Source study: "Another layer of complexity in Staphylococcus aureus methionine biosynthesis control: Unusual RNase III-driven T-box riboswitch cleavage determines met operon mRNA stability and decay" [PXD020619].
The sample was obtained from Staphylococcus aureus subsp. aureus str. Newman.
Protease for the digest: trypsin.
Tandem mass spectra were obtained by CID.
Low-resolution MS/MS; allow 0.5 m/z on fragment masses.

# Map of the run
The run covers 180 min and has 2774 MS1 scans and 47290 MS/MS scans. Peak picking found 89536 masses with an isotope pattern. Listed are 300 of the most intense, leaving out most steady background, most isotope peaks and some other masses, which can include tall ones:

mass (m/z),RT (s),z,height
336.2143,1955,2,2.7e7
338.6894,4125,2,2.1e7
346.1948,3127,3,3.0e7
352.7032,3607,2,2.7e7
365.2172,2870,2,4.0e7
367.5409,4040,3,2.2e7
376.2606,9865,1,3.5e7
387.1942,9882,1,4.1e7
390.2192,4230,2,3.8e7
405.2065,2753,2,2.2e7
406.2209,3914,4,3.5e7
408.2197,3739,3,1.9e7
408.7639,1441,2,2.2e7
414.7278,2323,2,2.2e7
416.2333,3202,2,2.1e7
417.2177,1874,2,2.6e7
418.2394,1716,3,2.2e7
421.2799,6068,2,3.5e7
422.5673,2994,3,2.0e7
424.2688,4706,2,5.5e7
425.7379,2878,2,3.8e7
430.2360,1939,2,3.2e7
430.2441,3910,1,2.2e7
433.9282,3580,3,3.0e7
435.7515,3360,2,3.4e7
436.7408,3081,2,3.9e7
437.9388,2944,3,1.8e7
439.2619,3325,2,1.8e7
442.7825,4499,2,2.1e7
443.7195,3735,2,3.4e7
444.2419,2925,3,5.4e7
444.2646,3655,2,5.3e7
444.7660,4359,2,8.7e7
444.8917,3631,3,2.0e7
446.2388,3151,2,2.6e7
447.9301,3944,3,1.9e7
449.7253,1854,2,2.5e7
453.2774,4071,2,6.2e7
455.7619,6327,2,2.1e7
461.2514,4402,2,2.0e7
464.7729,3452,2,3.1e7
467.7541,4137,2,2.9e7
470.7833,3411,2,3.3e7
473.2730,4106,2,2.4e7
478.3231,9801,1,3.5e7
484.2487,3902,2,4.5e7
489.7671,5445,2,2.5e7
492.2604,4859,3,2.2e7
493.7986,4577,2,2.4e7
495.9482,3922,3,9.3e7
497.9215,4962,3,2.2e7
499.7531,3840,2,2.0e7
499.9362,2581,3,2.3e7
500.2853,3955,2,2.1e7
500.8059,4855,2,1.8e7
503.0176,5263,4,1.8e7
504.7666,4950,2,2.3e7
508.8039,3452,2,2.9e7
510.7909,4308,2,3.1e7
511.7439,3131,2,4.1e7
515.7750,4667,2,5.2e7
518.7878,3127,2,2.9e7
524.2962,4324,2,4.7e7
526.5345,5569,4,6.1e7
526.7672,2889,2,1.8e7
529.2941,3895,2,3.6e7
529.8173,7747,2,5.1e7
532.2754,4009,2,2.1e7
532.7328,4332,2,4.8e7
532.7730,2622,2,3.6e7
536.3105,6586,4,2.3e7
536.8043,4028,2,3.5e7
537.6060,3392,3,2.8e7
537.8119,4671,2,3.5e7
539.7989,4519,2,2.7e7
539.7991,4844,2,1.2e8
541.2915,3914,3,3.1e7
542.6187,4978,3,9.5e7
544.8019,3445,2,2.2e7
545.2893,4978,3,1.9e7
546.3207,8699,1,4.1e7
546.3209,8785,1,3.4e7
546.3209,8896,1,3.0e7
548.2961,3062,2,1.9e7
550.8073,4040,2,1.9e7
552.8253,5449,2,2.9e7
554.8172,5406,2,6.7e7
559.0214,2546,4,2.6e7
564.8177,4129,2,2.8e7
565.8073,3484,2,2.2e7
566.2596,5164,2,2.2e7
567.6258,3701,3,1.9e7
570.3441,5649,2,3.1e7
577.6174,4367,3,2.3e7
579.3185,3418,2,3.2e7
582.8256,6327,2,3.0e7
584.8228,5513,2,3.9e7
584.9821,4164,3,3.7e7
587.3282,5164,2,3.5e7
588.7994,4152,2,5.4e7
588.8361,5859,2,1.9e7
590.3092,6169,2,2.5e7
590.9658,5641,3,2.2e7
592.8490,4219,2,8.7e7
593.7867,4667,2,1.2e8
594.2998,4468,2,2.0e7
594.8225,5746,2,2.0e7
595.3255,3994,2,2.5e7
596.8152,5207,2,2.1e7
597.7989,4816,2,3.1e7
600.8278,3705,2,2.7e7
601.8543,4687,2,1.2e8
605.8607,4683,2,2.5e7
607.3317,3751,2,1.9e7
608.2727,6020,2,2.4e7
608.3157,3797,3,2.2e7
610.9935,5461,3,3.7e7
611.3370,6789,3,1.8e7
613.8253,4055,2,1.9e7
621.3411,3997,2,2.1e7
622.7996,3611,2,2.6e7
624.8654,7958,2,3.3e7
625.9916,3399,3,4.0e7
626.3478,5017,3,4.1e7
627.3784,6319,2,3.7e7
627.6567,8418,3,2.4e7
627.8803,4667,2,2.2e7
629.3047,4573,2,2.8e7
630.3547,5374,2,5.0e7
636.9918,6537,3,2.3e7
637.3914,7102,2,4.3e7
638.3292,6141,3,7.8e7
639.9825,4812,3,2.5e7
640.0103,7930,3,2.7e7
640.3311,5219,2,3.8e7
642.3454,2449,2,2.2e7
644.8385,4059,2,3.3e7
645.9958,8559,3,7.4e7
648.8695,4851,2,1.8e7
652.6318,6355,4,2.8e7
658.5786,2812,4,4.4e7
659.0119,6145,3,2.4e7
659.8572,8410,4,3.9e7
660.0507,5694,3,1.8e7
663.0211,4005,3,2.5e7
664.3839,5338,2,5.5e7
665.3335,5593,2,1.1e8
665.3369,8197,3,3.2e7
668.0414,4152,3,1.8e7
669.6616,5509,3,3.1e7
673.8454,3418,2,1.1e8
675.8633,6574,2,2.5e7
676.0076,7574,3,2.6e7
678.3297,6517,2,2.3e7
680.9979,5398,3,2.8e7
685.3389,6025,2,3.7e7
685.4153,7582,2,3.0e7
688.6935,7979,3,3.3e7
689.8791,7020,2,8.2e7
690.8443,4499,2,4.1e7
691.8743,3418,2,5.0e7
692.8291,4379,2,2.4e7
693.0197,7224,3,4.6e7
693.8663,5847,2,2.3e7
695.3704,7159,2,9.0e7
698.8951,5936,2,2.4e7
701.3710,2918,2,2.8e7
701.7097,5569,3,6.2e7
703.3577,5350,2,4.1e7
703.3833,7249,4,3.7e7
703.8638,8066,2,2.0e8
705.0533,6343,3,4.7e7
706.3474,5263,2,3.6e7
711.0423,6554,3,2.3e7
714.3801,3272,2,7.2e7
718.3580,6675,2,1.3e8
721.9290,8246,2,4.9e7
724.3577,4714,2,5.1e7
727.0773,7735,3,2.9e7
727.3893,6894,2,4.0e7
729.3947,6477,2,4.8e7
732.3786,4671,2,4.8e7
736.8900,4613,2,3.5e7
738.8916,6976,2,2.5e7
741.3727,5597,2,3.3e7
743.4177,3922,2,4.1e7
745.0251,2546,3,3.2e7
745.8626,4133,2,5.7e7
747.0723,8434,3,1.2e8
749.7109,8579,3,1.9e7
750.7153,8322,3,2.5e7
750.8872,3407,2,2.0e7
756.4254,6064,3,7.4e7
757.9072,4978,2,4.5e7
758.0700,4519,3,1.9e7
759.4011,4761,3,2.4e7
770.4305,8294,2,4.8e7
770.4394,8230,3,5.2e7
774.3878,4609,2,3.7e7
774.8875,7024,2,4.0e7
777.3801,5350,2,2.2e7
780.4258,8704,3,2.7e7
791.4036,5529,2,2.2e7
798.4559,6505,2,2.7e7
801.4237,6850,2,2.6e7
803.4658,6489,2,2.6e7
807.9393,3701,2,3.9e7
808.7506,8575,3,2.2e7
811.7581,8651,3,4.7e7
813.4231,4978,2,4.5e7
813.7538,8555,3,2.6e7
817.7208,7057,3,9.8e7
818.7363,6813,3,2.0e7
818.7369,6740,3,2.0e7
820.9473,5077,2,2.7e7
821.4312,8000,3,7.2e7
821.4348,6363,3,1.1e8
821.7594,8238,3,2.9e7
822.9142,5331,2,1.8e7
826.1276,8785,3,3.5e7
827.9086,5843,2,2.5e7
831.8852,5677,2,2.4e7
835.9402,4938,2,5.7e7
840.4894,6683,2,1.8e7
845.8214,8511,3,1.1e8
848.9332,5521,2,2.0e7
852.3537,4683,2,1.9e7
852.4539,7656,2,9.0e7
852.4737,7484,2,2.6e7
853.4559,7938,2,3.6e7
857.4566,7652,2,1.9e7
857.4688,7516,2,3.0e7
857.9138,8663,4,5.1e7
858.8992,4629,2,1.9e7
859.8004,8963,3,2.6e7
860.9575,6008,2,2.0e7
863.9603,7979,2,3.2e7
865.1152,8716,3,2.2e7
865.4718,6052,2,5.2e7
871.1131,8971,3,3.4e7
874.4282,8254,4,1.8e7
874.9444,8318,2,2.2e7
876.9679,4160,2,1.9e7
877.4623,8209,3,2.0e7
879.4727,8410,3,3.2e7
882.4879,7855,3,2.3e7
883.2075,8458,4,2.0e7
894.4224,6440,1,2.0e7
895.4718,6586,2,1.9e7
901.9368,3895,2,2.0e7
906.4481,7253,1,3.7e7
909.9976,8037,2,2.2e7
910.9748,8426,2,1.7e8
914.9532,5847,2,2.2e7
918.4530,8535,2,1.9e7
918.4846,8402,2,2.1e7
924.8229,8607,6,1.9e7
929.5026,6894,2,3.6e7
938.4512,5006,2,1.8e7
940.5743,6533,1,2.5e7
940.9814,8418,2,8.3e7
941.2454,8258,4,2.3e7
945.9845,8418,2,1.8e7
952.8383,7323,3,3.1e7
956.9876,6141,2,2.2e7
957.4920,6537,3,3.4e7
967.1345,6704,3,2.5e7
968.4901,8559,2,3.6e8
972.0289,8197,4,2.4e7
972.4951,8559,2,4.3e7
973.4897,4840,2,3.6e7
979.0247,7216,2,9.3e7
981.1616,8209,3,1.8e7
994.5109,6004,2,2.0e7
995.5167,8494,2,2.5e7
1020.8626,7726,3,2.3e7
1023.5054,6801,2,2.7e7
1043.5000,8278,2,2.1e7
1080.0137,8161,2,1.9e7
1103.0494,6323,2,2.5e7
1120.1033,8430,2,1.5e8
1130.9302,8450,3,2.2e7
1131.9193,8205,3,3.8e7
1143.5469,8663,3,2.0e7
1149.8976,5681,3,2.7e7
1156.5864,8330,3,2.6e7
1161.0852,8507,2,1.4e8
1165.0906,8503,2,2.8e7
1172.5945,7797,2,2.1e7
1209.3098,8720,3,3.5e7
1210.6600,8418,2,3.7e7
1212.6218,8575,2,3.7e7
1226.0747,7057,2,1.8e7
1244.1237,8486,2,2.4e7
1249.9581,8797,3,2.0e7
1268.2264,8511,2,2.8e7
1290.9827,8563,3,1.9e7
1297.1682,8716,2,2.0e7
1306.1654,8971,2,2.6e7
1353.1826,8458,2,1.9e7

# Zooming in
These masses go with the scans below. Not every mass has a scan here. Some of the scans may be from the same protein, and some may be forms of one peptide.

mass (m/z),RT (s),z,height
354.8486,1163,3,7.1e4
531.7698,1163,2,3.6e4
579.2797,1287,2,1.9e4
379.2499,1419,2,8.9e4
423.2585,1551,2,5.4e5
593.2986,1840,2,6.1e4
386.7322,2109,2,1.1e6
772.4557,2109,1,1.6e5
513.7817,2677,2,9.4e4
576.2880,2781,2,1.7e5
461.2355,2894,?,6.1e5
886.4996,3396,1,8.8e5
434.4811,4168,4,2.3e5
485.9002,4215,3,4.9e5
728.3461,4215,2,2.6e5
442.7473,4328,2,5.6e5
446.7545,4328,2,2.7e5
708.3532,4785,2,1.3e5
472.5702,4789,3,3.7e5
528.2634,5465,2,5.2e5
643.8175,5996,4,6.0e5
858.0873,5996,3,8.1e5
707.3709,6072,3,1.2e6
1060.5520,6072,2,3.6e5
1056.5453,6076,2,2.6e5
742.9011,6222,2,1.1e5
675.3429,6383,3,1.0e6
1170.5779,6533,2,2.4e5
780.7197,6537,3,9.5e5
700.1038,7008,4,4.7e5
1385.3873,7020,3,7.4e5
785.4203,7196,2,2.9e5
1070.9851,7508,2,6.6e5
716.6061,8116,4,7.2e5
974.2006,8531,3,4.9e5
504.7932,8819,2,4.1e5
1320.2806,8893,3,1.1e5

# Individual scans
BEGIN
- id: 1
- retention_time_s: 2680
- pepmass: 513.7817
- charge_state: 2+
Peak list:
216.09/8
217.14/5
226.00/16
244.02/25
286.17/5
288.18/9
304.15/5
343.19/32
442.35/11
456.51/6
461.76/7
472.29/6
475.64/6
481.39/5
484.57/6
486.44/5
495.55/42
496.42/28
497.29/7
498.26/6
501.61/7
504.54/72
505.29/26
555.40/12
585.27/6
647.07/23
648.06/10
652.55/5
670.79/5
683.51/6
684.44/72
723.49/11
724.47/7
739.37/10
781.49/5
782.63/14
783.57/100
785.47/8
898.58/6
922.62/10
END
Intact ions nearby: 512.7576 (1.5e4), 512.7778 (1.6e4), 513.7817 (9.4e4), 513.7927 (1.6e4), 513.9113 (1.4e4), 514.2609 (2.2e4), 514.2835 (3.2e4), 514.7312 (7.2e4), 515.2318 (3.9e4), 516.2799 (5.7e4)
Matches: {"NEVEIVSTK(+8)": "firm, 99%"}
Fragment annotation:
y7	783.57
y6	684.44
prec-H2O++	504.54
b3 or y3	343.19
b2	244.02
b2-H2O	226.00
y5	555.40
y4	442.35
a2	216.09
b5	585.27
b4	472.29

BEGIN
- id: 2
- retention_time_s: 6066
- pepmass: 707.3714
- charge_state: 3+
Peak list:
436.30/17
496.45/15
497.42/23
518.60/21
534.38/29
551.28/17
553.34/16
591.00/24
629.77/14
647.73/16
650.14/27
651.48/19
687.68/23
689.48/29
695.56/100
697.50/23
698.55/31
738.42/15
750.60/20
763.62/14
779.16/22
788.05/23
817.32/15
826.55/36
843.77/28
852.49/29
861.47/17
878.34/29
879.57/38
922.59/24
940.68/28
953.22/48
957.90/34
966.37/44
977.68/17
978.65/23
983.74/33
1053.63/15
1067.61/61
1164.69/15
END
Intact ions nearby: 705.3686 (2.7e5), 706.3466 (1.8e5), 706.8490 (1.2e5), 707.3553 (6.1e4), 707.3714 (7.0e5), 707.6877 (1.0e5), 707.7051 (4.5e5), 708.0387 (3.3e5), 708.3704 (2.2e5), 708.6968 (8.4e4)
Matches: {"STDLEVTHLALNDGTVEGLK(+8)": "firm, 99%"}
Fragment annotation:
b10	1067.61
y18++	966.37
y8	826.55
b19++	983.74
b10++	534.38
y16++	852.49
y9	940.68
b11++	591.00
y9-H2O	922.59
b9-H2O	978.65
y15++	788.05
y15-H2O++	779.16
y4-H2O	436.30
y5	553.34
y10	1053.63
y14++	738.42

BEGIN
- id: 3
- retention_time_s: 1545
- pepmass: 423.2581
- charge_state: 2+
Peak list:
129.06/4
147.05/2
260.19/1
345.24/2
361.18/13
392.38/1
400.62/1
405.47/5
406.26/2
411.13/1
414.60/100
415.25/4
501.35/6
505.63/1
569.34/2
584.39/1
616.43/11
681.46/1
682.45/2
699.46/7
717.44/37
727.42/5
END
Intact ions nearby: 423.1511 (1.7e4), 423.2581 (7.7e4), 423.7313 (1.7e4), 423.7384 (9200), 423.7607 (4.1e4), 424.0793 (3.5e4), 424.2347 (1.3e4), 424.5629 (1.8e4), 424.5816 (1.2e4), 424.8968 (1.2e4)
Matches: {"KTDLQLK": "firm, 99%"}
Fragment annotation:
prec-H2O++	414.60
y6	717.44
y5	616.43
y4	501.35
y1-H2O	129.06
b3	345.24
b5-NH3	569.34
b6-NH3	682.45
y2	260.19
b6-H2O	681.46

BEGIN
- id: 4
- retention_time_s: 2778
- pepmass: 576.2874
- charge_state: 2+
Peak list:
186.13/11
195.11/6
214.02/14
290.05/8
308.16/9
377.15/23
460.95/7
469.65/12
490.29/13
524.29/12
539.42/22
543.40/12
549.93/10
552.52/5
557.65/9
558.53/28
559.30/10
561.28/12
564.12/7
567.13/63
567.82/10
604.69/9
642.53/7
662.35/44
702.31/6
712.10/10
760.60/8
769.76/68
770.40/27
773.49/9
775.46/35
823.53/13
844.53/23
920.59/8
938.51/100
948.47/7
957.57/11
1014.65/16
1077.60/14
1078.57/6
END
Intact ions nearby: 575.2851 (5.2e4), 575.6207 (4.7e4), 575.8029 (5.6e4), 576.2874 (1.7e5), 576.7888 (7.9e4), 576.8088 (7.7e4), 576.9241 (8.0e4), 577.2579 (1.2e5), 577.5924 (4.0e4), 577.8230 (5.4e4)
Matches: {"NVYLTEQER": "firm, 99%"}
Fragment annotation:
y7	938.51
prec-H2O++	567.13
y5	662.35
y6	775.46
b3	377.15
b2	214.02
b4	490.29
y4	561.28
a2	186.13
y7-H2O++	460.95
b6-H2O	702.31

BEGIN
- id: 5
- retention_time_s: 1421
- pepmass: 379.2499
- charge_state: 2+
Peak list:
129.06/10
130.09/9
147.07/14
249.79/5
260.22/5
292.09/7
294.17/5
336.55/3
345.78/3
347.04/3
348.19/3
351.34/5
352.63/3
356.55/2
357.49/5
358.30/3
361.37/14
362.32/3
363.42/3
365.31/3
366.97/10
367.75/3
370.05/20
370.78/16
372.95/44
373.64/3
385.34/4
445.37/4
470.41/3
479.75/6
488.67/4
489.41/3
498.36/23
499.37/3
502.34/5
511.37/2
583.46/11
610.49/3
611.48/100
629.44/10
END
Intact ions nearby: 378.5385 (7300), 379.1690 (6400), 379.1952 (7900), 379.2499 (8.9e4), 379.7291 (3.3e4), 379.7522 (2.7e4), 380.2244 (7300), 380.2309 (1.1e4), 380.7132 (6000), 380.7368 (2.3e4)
Matches: {"QGKALLK": "good, 85%"}
Fragment annotation:
b6	611.48
y3	372.95
b5	498.36
prec-H2O++	370.05
y1	147.07
a6	583.46
y6	629.44
y1-H2O	129.06
y2	260.22
b4	385.34
b5 M+1	499.37

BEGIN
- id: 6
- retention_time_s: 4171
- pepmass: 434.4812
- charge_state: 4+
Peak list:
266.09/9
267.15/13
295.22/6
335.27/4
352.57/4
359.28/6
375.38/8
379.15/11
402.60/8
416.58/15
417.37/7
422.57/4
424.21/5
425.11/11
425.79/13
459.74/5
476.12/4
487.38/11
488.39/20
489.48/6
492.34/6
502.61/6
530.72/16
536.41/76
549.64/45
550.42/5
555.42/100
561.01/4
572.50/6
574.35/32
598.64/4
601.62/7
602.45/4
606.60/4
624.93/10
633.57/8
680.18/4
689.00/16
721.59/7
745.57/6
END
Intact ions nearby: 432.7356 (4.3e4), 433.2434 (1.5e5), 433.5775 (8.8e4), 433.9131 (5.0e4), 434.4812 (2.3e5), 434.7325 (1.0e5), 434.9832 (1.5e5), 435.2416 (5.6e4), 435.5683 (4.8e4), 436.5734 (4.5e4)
Matches: {"AGFTDRKEDIDQLVK": "firm, 99%"}
Fragment annotation:
y14+++	555.42
y13+++	536.41
b12++	689.00
y4	487.38
b11++	624.93
b5	492.34
b13++	745.57

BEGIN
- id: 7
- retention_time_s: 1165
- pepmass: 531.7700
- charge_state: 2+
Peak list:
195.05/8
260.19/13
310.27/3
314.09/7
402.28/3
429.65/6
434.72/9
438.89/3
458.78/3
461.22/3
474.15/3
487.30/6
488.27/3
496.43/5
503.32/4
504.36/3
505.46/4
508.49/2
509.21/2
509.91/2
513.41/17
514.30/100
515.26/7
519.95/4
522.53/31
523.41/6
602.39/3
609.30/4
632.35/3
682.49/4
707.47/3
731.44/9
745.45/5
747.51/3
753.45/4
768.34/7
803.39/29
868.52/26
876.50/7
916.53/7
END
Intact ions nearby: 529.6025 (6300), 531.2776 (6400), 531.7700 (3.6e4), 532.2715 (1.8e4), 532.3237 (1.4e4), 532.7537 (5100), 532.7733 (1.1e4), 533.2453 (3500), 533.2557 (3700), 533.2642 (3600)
Matches: {"GHHEINDIK": "firm, 99%"}
Fragment annotation:
prec-H2O++	522.53
b7	803.39
y7	868.52
y2	260.19
y6	731.44
y7++	434.72
b2	195.05
b8	916.53
b3-H2O	314.09
y8++	503.32
y5	602.39
b4	461.22

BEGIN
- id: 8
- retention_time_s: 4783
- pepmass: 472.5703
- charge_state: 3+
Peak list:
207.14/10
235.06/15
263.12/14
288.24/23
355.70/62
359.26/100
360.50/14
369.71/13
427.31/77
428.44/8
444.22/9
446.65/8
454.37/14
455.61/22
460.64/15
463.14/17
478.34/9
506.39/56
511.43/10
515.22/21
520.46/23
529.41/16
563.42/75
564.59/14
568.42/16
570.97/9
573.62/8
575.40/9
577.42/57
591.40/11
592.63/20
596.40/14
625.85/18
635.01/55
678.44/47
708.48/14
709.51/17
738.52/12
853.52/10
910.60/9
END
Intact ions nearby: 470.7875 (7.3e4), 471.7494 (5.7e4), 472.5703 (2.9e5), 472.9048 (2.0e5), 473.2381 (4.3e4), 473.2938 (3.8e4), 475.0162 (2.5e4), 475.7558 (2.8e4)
Matches: {"FDKSPYDGFAIR": "firm, 99%"}
Fragment annotation:
y3	359.26
b7++	427.31
y5	563.42
y10++	577.42
y4	506.39
y11++	635.01
y6	678.44
y2	288.24
b9-H2O++	520.46
b9++	529.41
y5 M+1	564.59
b2	263.12
b6++	369.71
b6	738.52
b7	853.52
b8	910.60
b4	478.34
b5	575.40

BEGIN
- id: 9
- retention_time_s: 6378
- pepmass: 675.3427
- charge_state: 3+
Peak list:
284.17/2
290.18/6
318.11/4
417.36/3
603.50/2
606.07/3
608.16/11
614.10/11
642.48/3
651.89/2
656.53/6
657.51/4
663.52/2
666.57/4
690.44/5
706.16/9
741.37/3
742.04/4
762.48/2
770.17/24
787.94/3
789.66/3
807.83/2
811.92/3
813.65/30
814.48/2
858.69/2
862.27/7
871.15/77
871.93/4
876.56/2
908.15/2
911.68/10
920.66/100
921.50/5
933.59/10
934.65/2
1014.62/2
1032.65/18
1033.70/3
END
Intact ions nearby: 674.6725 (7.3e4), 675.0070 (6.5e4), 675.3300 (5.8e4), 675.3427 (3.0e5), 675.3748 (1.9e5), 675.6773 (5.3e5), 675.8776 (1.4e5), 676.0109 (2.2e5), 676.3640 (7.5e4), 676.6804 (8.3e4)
Matches: {"ALVDSGAVTDAYIQAMKDR": "firm, 99%"}
Fragment annotation:
y17++	920.66
y16++	871.15
y15++	813.65
y14++	770.17
y17+++ or b7	614.10
y17-H2O+++	608.16
y17-H2O++	911.68
y12++	706.16
y11++	656.53
y2	290.18
y13++	741.37
y10++	606.07
b3	284.17

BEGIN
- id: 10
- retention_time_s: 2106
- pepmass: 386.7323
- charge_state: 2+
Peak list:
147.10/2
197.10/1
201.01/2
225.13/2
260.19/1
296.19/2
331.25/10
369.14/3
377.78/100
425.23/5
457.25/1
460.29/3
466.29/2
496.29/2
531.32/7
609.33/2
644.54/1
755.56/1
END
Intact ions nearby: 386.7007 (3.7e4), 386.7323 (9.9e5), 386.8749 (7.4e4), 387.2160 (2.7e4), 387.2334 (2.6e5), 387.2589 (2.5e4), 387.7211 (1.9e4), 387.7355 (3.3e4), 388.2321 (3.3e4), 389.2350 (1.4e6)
Matches: {"QIAEALK": "firm, 99%"}
Fragment annotation:
prec-H2O++	377.78
y3	331.25
y5	531.32
b4-NH3	425.23
y4	460.29
b6-NH3	609.33
b3-NH3	296.19
b5-NH3	496.29
y1	147.10
b2-NH3	225.13
y2	260.19

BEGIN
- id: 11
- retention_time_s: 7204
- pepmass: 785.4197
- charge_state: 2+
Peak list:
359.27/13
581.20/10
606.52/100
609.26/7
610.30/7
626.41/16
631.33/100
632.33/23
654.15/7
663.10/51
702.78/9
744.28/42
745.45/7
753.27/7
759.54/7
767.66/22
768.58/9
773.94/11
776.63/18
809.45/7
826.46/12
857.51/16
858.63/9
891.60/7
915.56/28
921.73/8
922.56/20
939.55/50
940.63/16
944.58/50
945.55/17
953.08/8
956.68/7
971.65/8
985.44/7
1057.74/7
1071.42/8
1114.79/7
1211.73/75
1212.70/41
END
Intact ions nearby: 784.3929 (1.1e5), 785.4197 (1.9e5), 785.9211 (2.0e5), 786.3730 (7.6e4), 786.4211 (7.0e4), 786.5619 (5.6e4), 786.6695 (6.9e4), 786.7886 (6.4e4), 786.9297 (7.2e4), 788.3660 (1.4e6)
Matches: {"MNLPGISLLPETER": "firm, 99%"}
Fragment annotation:
y5	631.33
y11++	606.52
y11	1211.73
y12++	663.10
b9	939.55
y8	944.58
y6	744.28
y11 M+1	1212.70
y5 M+1	632.33
b9-NH3	922.56
prec-H2O++	776.63
y8 M+1	945.55
b9 M+1	940.63
y7	857.51
b6	626.41
b3	359.27
b8	826.46
y7 M+1	858.63
b8-NH3	809.45
y10	1114.79
y12-H2O++	654.15
y6 M+1	745.45
y9	1057.74
b6-NH3	609.26

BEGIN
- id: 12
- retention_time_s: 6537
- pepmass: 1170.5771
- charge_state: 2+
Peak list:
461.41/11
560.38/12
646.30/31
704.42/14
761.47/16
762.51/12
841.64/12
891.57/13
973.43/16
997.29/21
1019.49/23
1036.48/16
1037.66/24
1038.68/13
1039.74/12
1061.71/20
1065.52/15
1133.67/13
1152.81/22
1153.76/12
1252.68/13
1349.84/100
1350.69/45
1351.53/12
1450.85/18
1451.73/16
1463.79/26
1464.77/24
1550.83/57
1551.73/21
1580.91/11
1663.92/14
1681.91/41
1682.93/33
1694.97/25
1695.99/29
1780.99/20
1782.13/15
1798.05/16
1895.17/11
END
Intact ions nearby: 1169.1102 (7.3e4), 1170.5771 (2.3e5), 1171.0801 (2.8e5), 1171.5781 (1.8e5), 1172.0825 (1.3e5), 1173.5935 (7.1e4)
Matches: {"FAELVVMSNPSKFEDAEDIAK": "firm, 99%"}
Fragment annotation:
y12	1349.84
y14	1550.83
y12 M+1	1350.69
y15	1681.91
y15 M+1	1682.93
y6	646.30
b15 M+1	1695.99
y13	1463.79
b15	1694.97
y9	1037.66
y13 M+1	1464.77
y9-H2O	1019.49
y18++	997.29
y14 M+1	1551.73
y19++	1061.71
y16	1780.99
b13	1450.85
y7	761.47
b13 M+1	1451.73
y16 M+1	1782.13
y15-H2O	1663.92
y9 M+1	1038.68
y11	1252.68
y15++	841.64
b5	560.38
b4	461.41

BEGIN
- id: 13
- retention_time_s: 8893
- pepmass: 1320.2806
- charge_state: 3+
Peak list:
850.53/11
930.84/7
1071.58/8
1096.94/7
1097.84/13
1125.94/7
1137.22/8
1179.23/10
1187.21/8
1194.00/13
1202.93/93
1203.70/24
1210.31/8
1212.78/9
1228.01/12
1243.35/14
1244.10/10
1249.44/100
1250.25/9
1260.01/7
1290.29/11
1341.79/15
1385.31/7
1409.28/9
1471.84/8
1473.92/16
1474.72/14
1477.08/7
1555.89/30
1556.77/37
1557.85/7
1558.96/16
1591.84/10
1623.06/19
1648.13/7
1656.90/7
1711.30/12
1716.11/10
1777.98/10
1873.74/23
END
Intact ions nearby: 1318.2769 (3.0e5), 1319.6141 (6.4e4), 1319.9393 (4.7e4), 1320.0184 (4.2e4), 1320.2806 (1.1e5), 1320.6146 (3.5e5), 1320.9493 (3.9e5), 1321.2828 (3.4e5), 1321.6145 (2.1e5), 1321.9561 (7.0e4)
Matches: {"TLPAFSVQYHPEANPGPSDSNYLFDDFVAMMTNFK(+8)": "good, 90%"}
Fragment annotation:
y21++	1202.93
b14	1555.89
y12	1473.92
y12 M+1	1474.72
y7	850.53
b22++	1187.21
y19++	1125.94
y26++	1477.08
y22++	1260.01

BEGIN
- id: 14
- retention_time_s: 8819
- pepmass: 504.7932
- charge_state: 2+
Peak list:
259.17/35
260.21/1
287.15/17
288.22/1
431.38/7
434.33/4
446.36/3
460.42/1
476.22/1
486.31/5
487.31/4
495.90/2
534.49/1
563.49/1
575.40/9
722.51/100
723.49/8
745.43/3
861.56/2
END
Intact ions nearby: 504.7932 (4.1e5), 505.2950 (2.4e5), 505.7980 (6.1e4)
Matches: unassigned

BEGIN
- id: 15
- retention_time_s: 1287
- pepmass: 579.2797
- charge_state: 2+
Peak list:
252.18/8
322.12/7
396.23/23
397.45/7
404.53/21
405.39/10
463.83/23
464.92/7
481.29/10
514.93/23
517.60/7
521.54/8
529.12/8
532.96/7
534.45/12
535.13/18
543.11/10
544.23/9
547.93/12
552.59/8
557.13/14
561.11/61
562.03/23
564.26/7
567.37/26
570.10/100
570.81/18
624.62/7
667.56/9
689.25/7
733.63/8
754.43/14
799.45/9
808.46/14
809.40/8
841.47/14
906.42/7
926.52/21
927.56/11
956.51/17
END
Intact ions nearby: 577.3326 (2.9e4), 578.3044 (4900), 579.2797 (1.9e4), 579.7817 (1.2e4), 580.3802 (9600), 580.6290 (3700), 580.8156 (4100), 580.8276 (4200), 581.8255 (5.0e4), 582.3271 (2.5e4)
Matches: {"SNDSSSVSAAPK(+8)": "firm, 99%"}
Fragment annotation:
prec-H2O++	570.10
b6-NH3	561.11
b6-NH3 M+1	562.03
y10	956.51
y9	841.47
y8	754.43
y5	481.29
y2	252.18
b10	906.42

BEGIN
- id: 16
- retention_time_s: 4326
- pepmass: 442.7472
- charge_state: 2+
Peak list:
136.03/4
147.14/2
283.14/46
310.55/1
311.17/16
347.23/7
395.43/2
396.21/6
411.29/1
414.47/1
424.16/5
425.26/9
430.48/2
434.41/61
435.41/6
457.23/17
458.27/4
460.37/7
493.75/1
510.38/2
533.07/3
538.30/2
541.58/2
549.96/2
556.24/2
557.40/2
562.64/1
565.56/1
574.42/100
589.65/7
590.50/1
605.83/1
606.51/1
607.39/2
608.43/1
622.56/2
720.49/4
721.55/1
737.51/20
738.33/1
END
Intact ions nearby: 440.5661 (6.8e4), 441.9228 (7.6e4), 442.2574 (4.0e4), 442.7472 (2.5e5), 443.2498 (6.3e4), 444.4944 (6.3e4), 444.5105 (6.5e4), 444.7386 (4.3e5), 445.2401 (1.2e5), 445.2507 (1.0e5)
Matches: {"FYNLSIK": "firm, 99%"}
Fragment annotation:
y5	574.42
a2	283.14
y6	737.51
b2	311.17
b3	425.26
y4	460.37
y3	347.23
imm(Y)	136.03
y5-NH3	557.40
b4	538.30
y1	147.14
y6 M+1	738.33

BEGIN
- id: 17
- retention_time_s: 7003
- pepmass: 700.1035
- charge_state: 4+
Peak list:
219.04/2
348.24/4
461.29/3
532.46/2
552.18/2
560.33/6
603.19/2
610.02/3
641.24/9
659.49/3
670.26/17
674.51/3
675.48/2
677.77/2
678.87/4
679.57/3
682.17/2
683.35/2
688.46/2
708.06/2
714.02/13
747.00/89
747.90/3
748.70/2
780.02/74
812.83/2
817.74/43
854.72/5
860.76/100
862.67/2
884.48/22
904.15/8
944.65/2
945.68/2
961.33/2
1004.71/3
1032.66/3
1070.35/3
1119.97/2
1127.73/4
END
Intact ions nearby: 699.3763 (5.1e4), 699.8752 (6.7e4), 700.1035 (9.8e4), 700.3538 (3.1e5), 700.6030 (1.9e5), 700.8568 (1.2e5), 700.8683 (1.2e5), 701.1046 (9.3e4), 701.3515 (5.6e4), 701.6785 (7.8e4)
Relative to scan 12, this peptide measures about 457.25 Da heavier. Recurring here: that scan's b4 and b5. Shifted by that mass, divided by the ion's charge: scan 12's y15++ to 1070.35 (y19++ here).
Matches: {"FAELVVMSNPSKFEDAEDIAKESLK": "firm, 99%"}
Fragment annotation:
y23+++	860.76
y20+++	747.00
y21+++	780.02
y22+++ or b22+++	817.74
y24+++ or b24+++	884.48
y18+++	670.26
y19+++	714.02
y17+++	641.24
y16++	904.15
b5	560.33
b3	348.24
b4	461.29
y19++	1070.35
y11++	610.02
y18++	1004.71
y12++	674.51
b6	659.49
y9	1032.66
b2	219.04
a5	532.46

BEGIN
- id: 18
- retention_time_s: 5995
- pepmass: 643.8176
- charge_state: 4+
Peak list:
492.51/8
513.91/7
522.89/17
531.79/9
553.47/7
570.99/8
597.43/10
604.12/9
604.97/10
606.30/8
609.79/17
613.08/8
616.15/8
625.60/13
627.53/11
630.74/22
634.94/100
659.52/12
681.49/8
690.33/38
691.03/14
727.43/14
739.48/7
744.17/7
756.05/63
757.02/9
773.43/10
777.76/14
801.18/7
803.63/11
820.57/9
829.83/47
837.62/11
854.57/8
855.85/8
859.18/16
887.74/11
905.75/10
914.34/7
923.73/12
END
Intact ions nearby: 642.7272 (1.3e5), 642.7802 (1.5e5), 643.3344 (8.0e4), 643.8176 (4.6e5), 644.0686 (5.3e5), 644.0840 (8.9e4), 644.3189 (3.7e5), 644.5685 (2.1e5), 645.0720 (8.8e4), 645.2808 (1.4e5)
Matches: {"DREQVVSTFMGNGLAIPHGTDEAK": "good, 90%"}
Fragment annotation:
y15++	756.05
y16++	829.83
y14++	690.33
b6	727.43
y18++	923.73
b15++	803.63
b10++	597.43
y12++	604.97
b9++	531.79
y8	854.57
y18+++	616.15
y7-H2O	739.48
y16+++	553.47
y18-H2O++	914.34

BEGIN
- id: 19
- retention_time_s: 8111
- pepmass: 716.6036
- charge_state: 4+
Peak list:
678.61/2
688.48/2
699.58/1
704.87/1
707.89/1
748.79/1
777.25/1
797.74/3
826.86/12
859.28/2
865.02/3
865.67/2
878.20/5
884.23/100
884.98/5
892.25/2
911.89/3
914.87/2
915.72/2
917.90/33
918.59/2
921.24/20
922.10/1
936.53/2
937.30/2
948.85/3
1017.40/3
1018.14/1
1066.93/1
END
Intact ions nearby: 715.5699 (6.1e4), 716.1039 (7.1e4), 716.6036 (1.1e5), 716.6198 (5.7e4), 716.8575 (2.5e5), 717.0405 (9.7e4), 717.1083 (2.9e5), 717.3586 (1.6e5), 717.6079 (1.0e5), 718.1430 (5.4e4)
Matches: {"LTGDSEEVHIDDLMTVITNKYDNLK": "good, 90%"}
Fragment annotation:
y23+++	884.23
y24+++	917.90
y21+++	826.86
y15++	892.25

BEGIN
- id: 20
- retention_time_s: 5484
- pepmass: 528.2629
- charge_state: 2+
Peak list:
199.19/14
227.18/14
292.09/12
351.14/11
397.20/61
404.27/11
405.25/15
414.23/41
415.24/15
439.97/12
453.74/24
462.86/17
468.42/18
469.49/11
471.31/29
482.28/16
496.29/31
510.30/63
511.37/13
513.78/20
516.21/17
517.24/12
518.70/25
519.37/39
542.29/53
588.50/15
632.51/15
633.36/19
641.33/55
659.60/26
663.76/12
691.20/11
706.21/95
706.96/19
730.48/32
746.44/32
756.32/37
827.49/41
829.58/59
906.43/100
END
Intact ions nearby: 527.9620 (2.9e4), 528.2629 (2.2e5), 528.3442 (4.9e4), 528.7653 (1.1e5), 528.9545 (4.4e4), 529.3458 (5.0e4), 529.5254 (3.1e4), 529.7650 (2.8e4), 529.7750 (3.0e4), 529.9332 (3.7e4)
Matches: {"EVADVHLC(cam)L": "firm, 99%"}
Fragment annotation:
b8-H2O	906.43
b4-H2O	397.20
y5	641.33
y4	542.29
y7	827.49
y7++	414.23
prec-H2O++	519.37
y6	756.32
b6-H2O	633.36
b8++	462.86
y3	405.25
y2	292.09

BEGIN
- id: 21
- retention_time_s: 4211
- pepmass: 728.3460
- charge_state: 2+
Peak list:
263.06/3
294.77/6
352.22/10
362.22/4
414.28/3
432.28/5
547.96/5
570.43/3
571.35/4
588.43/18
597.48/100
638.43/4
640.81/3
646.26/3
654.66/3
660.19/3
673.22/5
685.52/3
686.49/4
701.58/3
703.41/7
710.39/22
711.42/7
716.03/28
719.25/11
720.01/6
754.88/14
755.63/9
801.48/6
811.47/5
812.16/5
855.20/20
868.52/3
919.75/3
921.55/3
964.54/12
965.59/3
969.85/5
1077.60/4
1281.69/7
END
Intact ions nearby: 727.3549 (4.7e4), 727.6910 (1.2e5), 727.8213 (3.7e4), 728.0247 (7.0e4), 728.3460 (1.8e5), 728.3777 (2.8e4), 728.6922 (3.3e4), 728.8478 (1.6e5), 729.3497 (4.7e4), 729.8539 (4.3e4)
Matches: {"FDVLYDDRQER": "firm, 99%"}
Fragment annotation:
y9++	597.48
y4	588.43
y7-NH3	964.54
prec-H2O++	719.25
y5++	352.22
y5	703.41
b10	1281.69
y6-NH3	801.48
y3	432.28
y8++	547.96
y4-NH3	571.35
y8-NH3	1077.60
b3	362.22
b5	638.43
y5-H2O	685.52
b2	263.06
y4-H2O	570.43
y3-H2O	414.28
b7	868.52
y7-NH3 M+1	965.59

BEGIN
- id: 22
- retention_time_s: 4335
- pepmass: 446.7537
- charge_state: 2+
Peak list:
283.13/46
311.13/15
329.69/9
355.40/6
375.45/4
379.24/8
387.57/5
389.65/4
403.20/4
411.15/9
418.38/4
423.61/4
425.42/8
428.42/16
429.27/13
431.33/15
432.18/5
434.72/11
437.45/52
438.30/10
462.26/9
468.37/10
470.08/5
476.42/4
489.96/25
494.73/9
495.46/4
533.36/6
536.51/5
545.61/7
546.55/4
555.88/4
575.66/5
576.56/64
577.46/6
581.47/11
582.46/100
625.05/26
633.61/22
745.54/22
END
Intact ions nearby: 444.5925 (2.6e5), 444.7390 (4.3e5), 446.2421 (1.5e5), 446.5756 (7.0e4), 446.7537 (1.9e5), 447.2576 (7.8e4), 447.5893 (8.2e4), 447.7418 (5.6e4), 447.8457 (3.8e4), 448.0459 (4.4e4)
Compared with scan 16, this peptide measures about 8.01 Da heavier. Shared peaks include that scan's b2 and b3. Shifted by that mass: scan 16's y3 to 355.40, y4 to 468.37, y5 to 582.46, y6 to 745.54.
Matches: {"FYNLSIK(+8)": "good, 95%"}
Fragment annotation:
y5	582.46
prec-H2O++	437.45
a2	283.13
y6	745.54
b2	311.13
y4	468.37
b3	425.42
y3	355.40

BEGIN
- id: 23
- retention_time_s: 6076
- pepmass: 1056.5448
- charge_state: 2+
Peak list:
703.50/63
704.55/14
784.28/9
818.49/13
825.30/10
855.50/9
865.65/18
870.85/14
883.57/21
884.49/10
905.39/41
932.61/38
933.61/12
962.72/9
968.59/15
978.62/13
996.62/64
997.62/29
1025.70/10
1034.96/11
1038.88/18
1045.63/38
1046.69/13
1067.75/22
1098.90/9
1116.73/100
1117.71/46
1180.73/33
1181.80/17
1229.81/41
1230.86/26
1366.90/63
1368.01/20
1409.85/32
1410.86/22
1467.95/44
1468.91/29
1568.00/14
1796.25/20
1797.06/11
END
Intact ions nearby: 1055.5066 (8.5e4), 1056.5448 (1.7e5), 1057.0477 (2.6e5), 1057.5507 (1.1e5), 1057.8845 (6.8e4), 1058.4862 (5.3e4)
Relative to scan 2, the neutral mass is about 8.02 Da lighter. Recurring here: scan 2's b10. Moved by the same mass, divided by the ion's charge: that scan's y8 to 818.49, y9 to 932.61, y10 to 1045.63, y15++ to 784.28, y18++ to 962.72.
Matches: {"STDLEVTHLALNDGTVEGLK": "firm, 99%"}
Fragment annotation:
y11	1116.73
b9	996.62
y7	703.50
y13	1366.90
y11 M+1	1117.71
y14	1467.95
y12	1229.81
y17++	905.39
y9	932.61
y10	1045.63
b11	1180.73
b13	1409.85
b9 M+1	997.62
y14 M+1	1468.91
y12 M+1	1230.86
b13 M+1	1410.86
b10	1067.75
b8	883.57
y13 M+1	1368.01
b8-H2O	865.65
b11 M+1	1181.80
a9	968.59
b15	1568.00
y7 M+1	704.55
y10 M+1	1046.69
b9-H2O	978.62
y8	818.49
y9 M+1	933.61
b8 M+1	884.49
y18++	962.72
a8	855.50
y15++	784.28

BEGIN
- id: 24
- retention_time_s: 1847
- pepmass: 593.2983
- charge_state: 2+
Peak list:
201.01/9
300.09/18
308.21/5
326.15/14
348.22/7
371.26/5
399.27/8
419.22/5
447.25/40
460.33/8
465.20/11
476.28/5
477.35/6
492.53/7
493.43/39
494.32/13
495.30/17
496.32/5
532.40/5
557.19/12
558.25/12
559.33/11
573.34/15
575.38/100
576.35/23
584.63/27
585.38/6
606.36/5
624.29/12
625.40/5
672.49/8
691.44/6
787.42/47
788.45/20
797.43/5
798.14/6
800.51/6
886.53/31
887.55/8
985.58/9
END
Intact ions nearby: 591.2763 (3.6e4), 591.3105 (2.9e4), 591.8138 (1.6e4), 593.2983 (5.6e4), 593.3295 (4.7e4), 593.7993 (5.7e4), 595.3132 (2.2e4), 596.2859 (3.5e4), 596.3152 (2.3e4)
Matches: {"AEVVYEPNHK": "firm, 99%"}
Fragment annotation:
y6	787.42
y8++	493.43
y7	886.53
prec-H2O++	584.63
b7	788.45
b3	300.09
y4	495.30
y5	624.29
y8	985.58
b2	201.01
b4	399.27
y7 M+1	887.55
y4-H2O	477.35
b6	691.44
y5-H2O	606.36
y5 M+1	625.40
a4	371.26
y4 M+1	496.32

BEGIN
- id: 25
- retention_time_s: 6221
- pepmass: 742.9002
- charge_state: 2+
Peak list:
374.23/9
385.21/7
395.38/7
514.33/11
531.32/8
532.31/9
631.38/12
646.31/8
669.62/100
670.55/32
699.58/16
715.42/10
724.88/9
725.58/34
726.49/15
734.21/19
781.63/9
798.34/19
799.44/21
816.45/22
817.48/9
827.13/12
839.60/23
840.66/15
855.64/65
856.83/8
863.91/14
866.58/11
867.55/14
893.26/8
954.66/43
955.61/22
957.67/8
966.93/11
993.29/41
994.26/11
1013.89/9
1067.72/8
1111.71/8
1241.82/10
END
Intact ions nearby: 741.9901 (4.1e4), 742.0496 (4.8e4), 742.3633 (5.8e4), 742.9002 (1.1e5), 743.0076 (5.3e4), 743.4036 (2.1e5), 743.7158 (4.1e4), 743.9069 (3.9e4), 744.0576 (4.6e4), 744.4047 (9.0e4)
Matches: {"NSDTLDGLPVVNLK": "good, 90%"}
Fragment annotation:
y6	669.62
y9	954.66
y6 M+1	670.55
y8	839.60
y9 M+1	955.61
b8	816.45
b8-NH3	799.44
prec-H2O++	734.21
b8-H2O	798.34
y8 M+1	840.66
b5-NH3	514.33
y3	374.23
b8 M+1	817.48
y10	1067.72
b11	1111.71
b6	646.31
b5	531.32

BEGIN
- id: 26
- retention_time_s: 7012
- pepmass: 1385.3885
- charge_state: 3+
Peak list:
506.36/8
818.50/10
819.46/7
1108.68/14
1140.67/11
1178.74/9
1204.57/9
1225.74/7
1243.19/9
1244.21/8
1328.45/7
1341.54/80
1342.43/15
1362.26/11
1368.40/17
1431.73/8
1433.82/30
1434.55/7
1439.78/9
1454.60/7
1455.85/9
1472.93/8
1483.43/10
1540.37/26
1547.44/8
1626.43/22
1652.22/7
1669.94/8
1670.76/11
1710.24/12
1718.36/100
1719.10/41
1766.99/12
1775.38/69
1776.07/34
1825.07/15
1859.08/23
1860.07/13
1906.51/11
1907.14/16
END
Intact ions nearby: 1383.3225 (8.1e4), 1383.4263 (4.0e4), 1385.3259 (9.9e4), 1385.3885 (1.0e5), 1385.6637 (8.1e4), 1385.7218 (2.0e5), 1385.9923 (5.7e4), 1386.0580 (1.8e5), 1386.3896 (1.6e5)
Matches: {"QTIYVNPSGDNVIAPVLTGNLKPNTDSNALIDQQDTSIK": "good, 90%"}
Fragment annotation:
y33++	1718.36
y25++	1341.54
y34++	1775.38
y27++	1433.82
y29++	1540.37
y31++	1626.43
y26-H2O++	1368.40
y35++	1825.07
y36++	1906.51
y28++	1483.43
b14-NH3	1455.85
b4	506.36
b14	1472.93
y32++	1669.94
b14-H2O	1454.60

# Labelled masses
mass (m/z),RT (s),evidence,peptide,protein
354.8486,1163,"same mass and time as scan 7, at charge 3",GHHEINDIK,proS
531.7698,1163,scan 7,GHHEINDIK,proS
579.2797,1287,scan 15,SNDSSSVSAAPK(+8),clfA
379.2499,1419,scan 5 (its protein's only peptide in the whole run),QGKALLK,nadE (rests on one peptide)
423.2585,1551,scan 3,KTDLQLK,Uncharacterized protein (A0A0H3KG60)
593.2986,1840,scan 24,AEVVYEPNHK,proS
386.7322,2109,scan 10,QIAEALK,rplI
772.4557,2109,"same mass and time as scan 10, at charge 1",QIAEALK,rplI
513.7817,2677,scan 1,NEVEIVSTK(+8),carA
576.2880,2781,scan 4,NVYLTEQER,panC
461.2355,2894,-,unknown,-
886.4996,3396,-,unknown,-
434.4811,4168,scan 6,AGFTDRKEDIDQLVK,carA
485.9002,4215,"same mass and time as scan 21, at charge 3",FDVLYDDRQER,proS
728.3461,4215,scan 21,FDVLYDDRQER,proS
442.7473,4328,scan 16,FYNLSIK,clfA
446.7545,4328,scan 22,FYNLSIK(+8),clfA
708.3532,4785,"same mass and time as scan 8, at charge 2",FDKSPYDGFAIR,moeA
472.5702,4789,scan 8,FDKSPYDGFAIR,moeA
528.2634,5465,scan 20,EVADVHLC(cam)L,pabC
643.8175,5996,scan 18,DREQVVSTFMGNGLAIPHGTDEAK,mtlF
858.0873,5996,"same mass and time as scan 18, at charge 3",DREQVVSTFMGNGLAIPHGTDEAK,mtlF
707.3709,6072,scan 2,STDLEVTHLALNDGTVEGLK(+8),carA
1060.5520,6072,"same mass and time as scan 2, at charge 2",STDLEVTHLALNDGTVEGLK(+8),carA
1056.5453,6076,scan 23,STDLEVTHLALNDGTVEGLK,carA
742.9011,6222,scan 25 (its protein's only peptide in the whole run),NSDTLDGLPVVNLK,Phage head protein (A0A0H3K861) (rests on one peptide)
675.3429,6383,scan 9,ALVDSGAVTDAYIQAMKDR,mtlF
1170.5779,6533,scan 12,FAELVVMSNPSKFEDAEDIAK,Uncharacterized protein (A0A0H3KG60)
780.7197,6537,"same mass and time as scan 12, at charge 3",FAELVVMSNPSKFEDAEDIAK,Uncharacterized protein (A0A0H3KG60)
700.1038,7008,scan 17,FAELVVMSNPSKFEDAEDIAKESLK,Uncharacterized protein (A0A0H3KG60)
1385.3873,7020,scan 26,QTIYVNPSGDNVIAPVLTGNLKPNTDSNALIDQQDTSIK,clfA (or a close relative)
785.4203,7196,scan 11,MNLPGISLLPETER,pbp1
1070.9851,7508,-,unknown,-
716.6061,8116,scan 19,LTGDSEEVHIDDLMTVITNKYDNLK,proS
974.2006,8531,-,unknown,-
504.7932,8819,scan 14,unknown,-
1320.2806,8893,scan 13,TLPAFSVQYHPEANPGPSDSNYLFDDFVAMMTNFK(+8),carA

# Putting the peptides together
- Scans 1, 2, 6, 13 and 23: 4 peptides of Carbamoyl phosphate synthase small chain (carA, P63729). These scans cover residues 130-144, 154-162, 302-321 and 324-358 of its 366 residues.
- Scans 3, 12 and 17: 3 peptides of Uncharacterized protein (NWMN_1196, A0A0H3KG60). These scans cover residues 10-34 and 65-71 of its 71 residues.
- Scans 7, 19, 21 and 24: 4 peptides of Proline--tRNA ligase (proS, A6QGG3). These scans cover residues 236-245, 296-304, 499-509 and 543-567 of its 567 residues.
- Scans 9 and 18: 2 peptides of Mannitol-specific phosphotransferase enzyme IIA component (mtlF, P0A0D7). These scans cover residues 29-69 of its 144 residues.
- Scans 15, 16, 22 and 26: 3 peptides of Clumping factor A (clfA, Q53653). These scans cover residues 56-67, 375-381 and 396-434 of its 933 residues. 1 of the peptides could also come from a close relative.